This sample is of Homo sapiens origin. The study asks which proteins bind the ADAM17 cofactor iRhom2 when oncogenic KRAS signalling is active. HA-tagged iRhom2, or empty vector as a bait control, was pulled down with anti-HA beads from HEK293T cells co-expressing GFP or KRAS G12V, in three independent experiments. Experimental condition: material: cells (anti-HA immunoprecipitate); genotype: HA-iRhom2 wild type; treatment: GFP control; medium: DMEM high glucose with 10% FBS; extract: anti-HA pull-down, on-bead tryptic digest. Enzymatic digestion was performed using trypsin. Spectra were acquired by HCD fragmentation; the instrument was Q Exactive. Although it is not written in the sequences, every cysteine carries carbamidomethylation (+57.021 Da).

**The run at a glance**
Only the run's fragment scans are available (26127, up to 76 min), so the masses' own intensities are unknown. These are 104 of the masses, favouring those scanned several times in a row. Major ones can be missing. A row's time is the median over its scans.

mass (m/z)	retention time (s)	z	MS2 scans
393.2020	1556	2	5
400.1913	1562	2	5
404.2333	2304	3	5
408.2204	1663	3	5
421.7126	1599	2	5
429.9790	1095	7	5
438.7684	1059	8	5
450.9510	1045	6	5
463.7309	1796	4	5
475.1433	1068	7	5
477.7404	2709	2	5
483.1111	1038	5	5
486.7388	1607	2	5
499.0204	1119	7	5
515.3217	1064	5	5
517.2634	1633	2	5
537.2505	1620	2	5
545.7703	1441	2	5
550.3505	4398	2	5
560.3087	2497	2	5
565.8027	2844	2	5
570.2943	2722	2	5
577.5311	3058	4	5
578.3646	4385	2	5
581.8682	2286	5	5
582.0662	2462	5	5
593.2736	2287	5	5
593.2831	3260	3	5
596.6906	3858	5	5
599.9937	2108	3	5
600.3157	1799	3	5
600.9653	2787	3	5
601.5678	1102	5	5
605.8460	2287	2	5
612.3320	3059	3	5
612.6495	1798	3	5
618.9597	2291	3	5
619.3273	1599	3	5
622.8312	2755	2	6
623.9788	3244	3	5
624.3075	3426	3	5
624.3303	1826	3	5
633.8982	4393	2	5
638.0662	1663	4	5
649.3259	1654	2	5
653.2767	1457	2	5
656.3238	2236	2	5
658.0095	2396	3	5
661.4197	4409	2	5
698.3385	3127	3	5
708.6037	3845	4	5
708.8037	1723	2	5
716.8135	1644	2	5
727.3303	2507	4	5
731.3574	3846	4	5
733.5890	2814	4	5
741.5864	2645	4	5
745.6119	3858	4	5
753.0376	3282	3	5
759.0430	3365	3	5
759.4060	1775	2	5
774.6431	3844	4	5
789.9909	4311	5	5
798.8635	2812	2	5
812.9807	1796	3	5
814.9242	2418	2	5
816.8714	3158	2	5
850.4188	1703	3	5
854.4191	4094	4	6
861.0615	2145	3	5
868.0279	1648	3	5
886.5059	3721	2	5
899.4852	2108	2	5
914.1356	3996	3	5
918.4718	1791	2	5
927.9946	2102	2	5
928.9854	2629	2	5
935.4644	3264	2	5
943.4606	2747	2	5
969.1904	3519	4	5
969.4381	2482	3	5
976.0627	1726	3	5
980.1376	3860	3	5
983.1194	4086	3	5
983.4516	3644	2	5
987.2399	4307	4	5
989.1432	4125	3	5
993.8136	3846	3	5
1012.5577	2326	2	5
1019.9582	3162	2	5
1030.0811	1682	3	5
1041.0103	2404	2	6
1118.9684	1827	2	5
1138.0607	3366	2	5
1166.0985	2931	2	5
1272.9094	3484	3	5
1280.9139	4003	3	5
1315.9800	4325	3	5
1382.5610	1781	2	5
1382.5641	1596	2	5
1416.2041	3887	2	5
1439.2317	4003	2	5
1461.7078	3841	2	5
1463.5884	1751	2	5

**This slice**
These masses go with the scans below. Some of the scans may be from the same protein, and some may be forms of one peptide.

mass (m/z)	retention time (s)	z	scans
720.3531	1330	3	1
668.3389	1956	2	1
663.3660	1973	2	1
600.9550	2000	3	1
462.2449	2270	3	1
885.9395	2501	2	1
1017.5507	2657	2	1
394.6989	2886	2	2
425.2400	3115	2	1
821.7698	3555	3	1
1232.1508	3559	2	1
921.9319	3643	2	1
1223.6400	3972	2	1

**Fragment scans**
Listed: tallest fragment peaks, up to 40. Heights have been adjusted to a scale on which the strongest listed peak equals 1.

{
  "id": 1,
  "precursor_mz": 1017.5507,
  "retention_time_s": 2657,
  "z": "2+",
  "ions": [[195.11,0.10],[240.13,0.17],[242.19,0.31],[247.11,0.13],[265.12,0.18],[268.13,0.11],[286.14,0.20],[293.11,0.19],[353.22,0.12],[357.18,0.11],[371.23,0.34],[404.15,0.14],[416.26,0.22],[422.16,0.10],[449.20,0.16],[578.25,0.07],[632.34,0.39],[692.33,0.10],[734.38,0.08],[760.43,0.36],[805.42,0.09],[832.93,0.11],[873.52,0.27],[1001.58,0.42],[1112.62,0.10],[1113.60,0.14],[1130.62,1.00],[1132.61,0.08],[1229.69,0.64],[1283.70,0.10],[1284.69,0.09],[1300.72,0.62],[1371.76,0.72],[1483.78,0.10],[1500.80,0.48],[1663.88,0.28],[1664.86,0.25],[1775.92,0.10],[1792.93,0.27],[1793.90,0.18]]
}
Annotation: 416.26 y3 +QIR | 632.34 y5 +SE | 760.43 y6 +K | 873.52 y7 +L | 1001.58 y8 +Q | 1130.62 y9 +E | 1229.69 y10 +V | 1300.72 y11 +A | 1371.76 y12 +A | 1500.80 y13 +E | 1663.88 y14 +Y | 1792.93 y15 +E | 242.19 b2 +LK | 371.23 b3 +E | 734.38 b6 +YEA | 805.42 b7 +A | 1112.62 y9-H2O | 1113.60 y9-NH3 | 1283.70 y11-NH3 | 1483.78 y13-NH3 | 353.22 b3-H2O | 265.12 EY-CO internal | 293.11 EY internal | 357.18 VEQ internal | 404.15 EYE-H2O internal | 422.16 EYE internal
Top hit: LKEYEAAVEQLKSEQIR (0.99)

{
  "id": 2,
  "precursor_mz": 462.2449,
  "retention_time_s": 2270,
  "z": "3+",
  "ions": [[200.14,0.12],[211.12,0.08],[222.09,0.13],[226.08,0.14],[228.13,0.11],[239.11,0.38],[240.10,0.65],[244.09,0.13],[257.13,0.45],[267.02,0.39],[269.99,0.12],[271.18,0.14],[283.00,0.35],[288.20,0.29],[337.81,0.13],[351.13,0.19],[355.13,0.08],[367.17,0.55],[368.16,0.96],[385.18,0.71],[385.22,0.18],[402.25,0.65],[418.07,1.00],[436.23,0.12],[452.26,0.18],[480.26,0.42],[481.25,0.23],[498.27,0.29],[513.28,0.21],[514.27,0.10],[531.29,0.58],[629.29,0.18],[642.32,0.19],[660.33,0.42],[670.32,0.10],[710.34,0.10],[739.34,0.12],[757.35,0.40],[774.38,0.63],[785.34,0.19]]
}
Annotation: 288.20 y2 +LR | 402.25 y3 +N | 531.29 y4 +E | 660.33 y5 +E | 774.38 y6 +N | 257.13 b2 +QQ | 385.18 b3 +Q | 498.27 b4 +L | 271.18 y2-NH3 | 385.22 y3-NH3 | 513.28 y4-H2O | 514.27 y4-NH3 | 642.32 y5-H2O | 757.35 y6-NH3 | 239.11 b2-H2O | 240.10 b2-NH3 | 367.17 b3-H2O | 368.16 b3-NH3 | 480.26 b4-H2O | 481.25 b4-NH3 | 200.14 LN-CO internal | 226.08 NE-H2O internal | 228.13 LN internal | 244.09 NE internal
Top hit: QQQLLNEENLR (0.99)

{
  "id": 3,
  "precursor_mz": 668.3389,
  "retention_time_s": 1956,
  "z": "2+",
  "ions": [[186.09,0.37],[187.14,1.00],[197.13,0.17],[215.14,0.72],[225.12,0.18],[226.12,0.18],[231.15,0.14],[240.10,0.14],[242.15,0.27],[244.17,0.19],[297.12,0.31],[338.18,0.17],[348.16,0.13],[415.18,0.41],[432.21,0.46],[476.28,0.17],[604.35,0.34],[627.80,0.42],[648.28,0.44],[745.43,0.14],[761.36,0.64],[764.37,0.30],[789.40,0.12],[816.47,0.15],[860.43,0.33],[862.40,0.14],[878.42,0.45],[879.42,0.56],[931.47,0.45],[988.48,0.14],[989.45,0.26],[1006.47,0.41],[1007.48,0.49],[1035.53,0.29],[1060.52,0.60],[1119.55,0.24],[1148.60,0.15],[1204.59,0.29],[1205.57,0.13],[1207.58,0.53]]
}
Annotation: 432.21 y3 +PCR | 648.28 y5 +SE | 761.36 y6 +L | 860.43 y7 +V | 931.47 y8 +A | 1060.52 y9 +E | 1207.58 y10 +F | 415.18 y3-NH3 | 348.16 FEA internal
Top hit: KFEAVLSEPCR (0.99)

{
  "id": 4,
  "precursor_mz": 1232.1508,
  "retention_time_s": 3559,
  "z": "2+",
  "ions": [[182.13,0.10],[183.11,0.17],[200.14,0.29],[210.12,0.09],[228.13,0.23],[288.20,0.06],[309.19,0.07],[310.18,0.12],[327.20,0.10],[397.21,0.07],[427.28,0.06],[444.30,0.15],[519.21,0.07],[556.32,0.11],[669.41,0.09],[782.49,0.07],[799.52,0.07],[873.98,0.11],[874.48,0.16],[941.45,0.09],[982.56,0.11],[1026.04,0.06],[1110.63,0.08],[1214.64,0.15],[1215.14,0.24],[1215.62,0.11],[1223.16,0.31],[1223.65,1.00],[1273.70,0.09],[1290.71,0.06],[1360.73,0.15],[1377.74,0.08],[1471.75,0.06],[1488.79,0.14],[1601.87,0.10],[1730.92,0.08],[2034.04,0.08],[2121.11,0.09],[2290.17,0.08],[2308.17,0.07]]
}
Annotation: 444.30 y3 +LRR | 799.52 y6 +IIE | 1290.71 y10 | 1377.74 y11 +S | 873.98 y14++ +QLQ | 228.13 b2 +QV | 327.20 b3 +V | 427.28 y3-NH3 | 556.32 y4-NH3 | 669.41 y5-NH3 | 782.49 y6-NH3 | 1110.63 y9-NH3 | 1273.70 y10-NH3 | 1360.73 y11-NH3 | 1488.79 y12-NH3 | 1601.87 y13-NH3 | 210.12 b2-H2O | 309.19 b3-H2O | 310.18 b3-NH3 | 397.21 b4-NH3 | 200.14 a2 | 874.48 y14++ isotope
Top hit: QVVSSSEQLQSYQAEIIELRR (0.90)

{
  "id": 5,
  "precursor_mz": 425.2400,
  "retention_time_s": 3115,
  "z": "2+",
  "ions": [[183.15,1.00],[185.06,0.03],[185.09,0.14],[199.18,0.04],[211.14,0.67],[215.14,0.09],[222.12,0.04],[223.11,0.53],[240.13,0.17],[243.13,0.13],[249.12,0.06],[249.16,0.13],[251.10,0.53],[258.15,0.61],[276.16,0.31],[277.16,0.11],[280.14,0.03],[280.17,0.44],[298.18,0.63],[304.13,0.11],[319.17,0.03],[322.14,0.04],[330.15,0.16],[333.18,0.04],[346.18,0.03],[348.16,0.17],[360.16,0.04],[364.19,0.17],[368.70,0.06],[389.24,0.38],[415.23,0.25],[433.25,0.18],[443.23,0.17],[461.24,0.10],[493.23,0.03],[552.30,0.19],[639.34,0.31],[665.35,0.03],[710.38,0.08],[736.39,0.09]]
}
Annotation: 276.16 y2 +EK | 389.24 y3 +L | 552.30 y4 +Y | 639.34 y5 +S | 710.38 y6 +A | 211.14 b2 +[Delta:H(2)C(2)]-LA | 298.18 b3 +S | 461.24 b4 +Y | 258.15 y2-H2O | 280.17 b3-H2O | 443.23 b4-H2O | 183.15 a2 | 433.25 a4 | 215.14 LE-CO internal | 223.11 SY-CO internal | 243.13 LE internal | 249.16 YL-CO internal | 251.10 SY internal | 277.16 YL internal | 304.13 ASY-H2O internal | 322.14 ASY internal | 346.18 SYL-H2O internal | 364.19 SYL internal | 493.23 SYLE internal
Top hit: [Delta:H(2)C(2)]-LASYLEK (0.90)

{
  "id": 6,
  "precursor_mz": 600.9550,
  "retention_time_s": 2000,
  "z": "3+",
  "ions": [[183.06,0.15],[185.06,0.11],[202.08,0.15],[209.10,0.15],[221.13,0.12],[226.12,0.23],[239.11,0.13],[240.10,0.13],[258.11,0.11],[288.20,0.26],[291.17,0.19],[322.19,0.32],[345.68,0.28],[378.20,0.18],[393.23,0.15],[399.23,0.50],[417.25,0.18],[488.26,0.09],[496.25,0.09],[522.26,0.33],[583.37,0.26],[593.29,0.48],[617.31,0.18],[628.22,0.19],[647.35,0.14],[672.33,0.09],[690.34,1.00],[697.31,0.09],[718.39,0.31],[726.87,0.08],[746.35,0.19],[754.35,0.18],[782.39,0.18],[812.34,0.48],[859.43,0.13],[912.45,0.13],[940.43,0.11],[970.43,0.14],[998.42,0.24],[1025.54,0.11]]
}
Annotation: 291.17 y3 +GSK | 378.20 y4 +S | 522.26 y6 +GS | 593.29 y7 +A | 690.34 y8 +P | 345.68 y8++ | 322.19 b3 +LAH | 393.23 b4 +A | 697.31 b7 +CGS | 812.34 b8 +D | 998.42 b9 +W | 672.33 y8-H2O | 970.43 a9 | 209.10 AH internal | 226.12 PAG internal
Top hit: LAHACGSDWIPAGSSGSK (0.90)

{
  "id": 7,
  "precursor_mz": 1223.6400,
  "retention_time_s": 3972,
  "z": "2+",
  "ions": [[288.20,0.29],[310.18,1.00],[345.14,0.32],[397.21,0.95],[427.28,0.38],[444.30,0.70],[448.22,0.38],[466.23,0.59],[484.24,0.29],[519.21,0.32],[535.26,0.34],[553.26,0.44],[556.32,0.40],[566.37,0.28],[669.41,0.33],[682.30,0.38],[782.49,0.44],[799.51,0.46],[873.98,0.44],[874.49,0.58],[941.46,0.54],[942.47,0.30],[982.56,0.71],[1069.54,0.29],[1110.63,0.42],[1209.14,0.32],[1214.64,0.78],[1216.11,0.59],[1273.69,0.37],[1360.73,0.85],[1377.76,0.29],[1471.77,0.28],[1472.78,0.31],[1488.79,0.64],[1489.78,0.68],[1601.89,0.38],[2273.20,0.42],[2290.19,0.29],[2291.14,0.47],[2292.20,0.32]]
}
Compared with scan 4, the neutral mass is about 17.02 Da lighter. Shared peaks include scan 4's y3, y6, y11 and y14++. Shifted by that mass: scan 4's b3 to 310.18.
Annotation: 444.30 y3 +LRR | 799.51 y6 +IIE | 1377.76 y11 | 873.98 y14++ +QLQ | 310.18 b3 +[Gln->pyro-Glu]-QVV | 397.21 b4 +S | 484.24 b5 +S | 941.46 b9 | 427.28 y3-NH3 | 556.32 y4-NH3 | 669.41 y5-NH3 | 782.49 y6-NH3 | 982.56 y8-NH3 | 1110.63 y9-NH3 | 1273.69 y10-NH3 | 1360.73 y11-NH3 | 1488.79 y12-NH3 | 1601.89 y13-NH3 | 466.23 b5-H2O | 553.26 b6-H2O | 682.30 b7-H2O | 1214.64 prec-H2O++ | 345.14 SEQ internal | 1489.78 y12-NH3 isotope
Top hit: [Gln->pyro-Glu]-QVVSSSEQLQSYQAEIIELRR (0.90)

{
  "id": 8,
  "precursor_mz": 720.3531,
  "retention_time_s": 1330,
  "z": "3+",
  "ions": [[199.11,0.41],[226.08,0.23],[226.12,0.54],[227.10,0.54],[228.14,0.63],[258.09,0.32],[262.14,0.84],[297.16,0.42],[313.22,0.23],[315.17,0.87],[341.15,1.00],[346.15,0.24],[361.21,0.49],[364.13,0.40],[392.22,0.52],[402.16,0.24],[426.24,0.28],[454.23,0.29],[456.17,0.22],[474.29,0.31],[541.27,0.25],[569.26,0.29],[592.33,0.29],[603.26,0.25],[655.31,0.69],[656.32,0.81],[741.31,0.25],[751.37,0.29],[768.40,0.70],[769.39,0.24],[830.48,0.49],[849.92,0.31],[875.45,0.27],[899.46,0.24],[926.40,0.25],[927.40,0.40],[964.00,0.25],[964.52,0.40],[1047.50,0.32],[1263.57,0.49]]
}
Annotation: 262.14 y2 +DK | 361.21 y3 +V | 474.29 y4 +I | 875.45 y8 | 1047.50 y10 +GD | 1263.57 y12 +SE | 315.17 b3 +KAD | 541.27 b5 +PE | 655.31 b6 +N | 768.40 b7 +I | 297.16 b3-H2O | 751.37 b7-NH3 | 341.15 PEN internal | 402.16 DGTQ internal | 454.23 PENI internal | 456.17 DPEN internal
Top hit: KADPENIKSEGDGTQDIVDK (0.99)

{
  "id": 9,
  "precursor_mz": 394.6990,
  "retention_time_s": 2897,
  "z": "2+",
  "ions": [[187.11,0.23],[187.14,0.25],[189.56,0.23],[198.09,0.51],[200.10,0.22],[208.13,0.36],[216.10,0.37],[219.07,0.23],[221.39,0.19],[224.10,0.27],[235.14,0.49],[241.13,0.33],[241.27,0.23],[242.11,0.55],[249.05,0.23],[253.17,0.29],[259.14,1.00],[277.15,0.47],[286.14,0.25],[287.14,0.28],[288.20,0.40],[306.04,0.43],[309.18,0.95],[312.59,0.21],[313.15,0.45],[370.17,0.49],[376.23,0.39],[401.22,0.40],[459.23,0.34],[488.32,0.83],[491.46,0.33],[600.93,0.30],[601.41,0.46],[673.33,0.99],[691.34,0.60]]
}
Annotation: no ion series assigned
Top hit: unassigned

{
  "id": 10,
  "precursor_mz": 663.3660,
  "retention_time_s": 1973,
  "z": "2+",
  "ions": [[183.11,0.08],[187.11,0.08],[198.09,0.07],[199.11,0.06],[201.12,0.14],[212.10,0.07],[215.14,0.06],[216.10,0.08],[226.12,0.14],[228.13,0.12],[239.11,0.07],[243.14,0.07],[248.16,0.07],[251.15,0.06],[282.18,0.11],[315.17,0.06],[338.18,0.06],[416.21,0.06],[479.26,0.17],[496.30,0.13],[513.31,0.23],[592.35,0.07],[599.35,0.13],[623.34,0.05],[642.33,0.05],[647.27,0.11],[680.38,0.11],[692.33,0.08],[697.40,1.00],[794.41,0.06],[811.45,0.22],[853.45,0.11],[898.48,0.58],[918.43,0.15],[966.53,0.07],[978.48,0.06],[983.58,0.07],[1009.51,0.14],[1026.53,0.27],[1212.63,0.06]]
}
Annotation: 513.31 y4 | 697.40 y6 +PS | 811.45 y7 +N | 898.48 y8 +S | 1026.53 y9 +Q | 1212.63 y11 +SV | 201.12 b2 +LS | 680.38 y6-NH3 | 794.41 y7-NH3 | 1009.51 y9-NH3 | 183.11 b2-H2O | 282.18 b3-H2O | 187.11 SV internal | 198.09 QS-H2O internal | 212.10 NP internal | 216.10 QS internal | 226.12 PQ internal | 228.13 VQ internal | 315.17 SVQ internal
Top hit: LSVQSNPSPQLR (0.99)

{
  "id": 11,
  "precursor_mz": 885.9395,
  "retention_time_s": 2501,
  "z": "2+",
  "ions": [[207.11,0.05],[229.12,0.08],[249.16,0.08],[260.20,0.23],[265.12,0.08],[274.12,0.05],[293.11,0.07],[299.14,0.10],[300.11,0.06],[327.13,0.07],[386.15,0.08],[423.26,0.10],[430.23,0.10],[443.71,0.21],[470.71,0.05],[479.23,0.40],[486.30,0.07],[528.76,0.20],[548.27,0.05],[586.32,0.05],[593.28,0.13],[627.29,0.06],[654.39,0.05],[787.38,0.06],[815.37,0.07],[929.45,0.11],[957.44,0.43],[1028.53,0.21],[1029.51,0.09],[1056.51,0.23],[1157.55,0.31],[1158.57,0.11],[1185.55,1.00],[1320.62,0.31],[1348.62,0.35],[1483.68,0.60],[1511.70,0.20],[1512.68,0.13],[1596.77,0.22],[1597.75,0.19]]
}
Annotation: 260.20 y2 +IK | 423.26 y3 +Y | 586.32 y4 +Y | 274.12 b2 +LC | 430.23 b3 +R | 815.37 b6 +PCQ | 443.71 b7++ +A | 957.44 b8 +A | 479.23 b8++ | 1056.51 b9 +V | 528.76 b9++ | 1185.55 b10 +E | 593.28 b10++ | 1348.62 b11 +Y | 1511.70 b12 +Y | 470.71 b8-NH3++ | 787.38 a6 | 929.45 a8 | 1320.62 a11 | 1483.68 a12 | 229.12 VE internal | 265.12 EY-CO internal | 293.11 EY internal | 299.14 YY-CO internal | 327.13 YY internal | 386.15 PCQ internal | 627.29 PCQAAV internal
Top hit: LCRPCQAAVEYYIK (0.99)

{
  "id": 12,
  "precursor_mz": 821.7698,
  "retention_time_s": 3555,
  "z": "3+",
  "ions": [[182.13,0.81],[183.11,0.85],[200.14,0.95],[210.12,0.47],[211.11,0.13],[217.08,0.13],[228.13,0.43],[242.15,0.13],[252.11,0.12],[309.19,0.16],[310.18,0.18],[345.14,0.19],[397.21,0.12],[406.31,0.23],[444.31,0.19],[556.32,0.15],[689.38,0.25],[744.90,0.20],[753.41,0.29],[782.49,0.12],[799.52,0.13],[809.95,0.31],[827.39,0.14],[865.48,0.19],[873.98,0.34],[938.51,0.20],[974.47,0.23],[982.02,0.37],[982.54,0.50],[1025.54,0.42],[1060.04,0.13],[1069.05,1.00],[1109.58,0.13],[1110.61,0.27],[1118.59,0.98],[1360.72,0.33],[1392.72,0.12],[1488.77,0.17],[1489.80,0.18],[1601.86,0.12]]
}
Same neutral mass as scan 4, at another charge and at about the same time. Recurring here: that scan's b2, y3, y6 and y14++.
Annotation: 444.31 y3 +LRR | 799.52 y6 +IIE | 689.38 y11++ | 753.41 y12++ +Q | 809.95 y13++ +L | 873.98 y14++ +Q | 938.51 y15++ +E | 982.02 y16++ +S | 1025.54 y17++ +S | 1069.05 y18++ +S | 1118.59 y19++ +V | 228.13 b2 +QV | 556.32 y4-NH3 | 782.49 y6-NH3 | 1360.72 y11-NH3 | 744.90 y12-NH3++ | 1601.86 y13-NH3 | 1060.04 y18-H2O++ | 1109.58 y19-H2O++ | 210.12 b2-H2O | 211.11 b2-NH3 | 309.19 b3-H2O | 310.18 b3-NH3 | 397.21 b4-NH3 | 827.39 b8-H2O | 200.14 a2 | 217.08 SE internal | 242.15 QL internal | 345.14 SEQ internal
Top hit: QVVSSSEQLQSYQAEIIELRR (0.99)

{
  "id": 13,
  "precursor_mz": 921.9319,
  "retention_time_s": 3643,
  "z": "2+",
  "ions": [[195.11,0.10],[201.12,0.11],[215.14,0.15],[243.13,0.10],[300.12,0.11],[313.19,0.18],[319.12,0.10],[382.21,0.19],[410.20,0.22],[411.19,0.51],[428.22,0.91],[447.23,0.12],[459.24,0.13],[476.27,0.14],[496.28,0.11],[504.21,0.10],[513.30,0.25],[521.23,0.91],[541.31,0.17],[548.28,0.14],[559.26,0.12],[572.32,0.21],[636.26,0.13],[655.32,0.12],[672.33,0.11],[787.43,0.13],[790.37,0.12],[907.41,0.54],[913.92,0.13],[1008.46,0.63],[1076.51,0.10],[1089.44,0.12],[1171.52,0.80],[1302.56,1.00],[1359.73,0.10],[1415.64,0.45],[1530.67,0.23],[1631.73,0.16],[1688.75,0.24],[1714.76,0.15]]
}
Annotation: 521.23 y3 +CWR | 636.26 y4 +D | 907.41 y7 +GTL | 1008.46 y8 +T | 1171.52 y9 +Y | 1302.56 y10 +M | 1415.64 y11 +I | 1530.67 y12 +D | 1631.73 y13 +T | 1688.75 y14 +G | 313.19 b3 +[Delta:H(2)C(2)]-KGT | 428.22 b4 +D | 672.33 b6 +IM | 504.21 y3-NH3 | 195.11 b2-NH3 | 410.20 b4-H2O | 411.19 b4-NH3 | 1076.51 b10-H2O | 215.14 TL internal
Top hit: [Delta:H(2)C(2)]-KGTDIMYTGTLDCWR (0.90)

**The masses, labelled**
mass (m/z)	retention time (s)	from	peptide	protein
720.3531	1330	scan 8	KADPENIKSEGDGTQDIVDK	RIF1
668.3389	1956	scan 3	KFEAVLSEPCR	MDN1
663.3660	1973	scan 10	LSVQSNPSPQLR	ZC3H11A (or a close relative)
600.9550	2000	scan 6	LAHACGSDWIPAGSSGSK	NCDN
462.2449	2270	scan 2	QQQLLNEENLR	ATAD3A (or a close relative)
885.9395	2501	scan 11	LCRPCQAAVEYYIK	TMEM201
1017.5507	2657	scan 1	LKEYEAAVEQLKSEQIR	ATAD3A (or a close relative)
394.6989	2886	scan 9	unknown	-
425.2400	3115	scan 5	[Delta:H(2)C(2)]-LASYLEK	-
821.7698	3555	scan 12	QVVSSSEQLQSYQAEIIELRR	KRT31 (or a close relative), a contaminant
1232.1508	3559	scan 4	QVVSSSEQLQSYQAEIIELRR	KRT31 (or a close relative), a contaminant
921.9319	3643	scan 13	[Delta:H(2)C(2)]-KGTDIMYTGTLDCWR	SLC25A5
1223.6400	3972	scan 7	[Gln->pyro-Glu]-QVVSSSEQLQSYQAEIIELRR	KRT31 (or a close relative), a contaminant

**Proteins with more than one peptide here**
- Scans 1 and 2: 2 peptides of ATPase family AAA domain-containing protein 3A (ATAD3A, Q9NVI7). These scans cover residues 93-109 and 147-157 of its 586 residues. Each could also come from a close relative.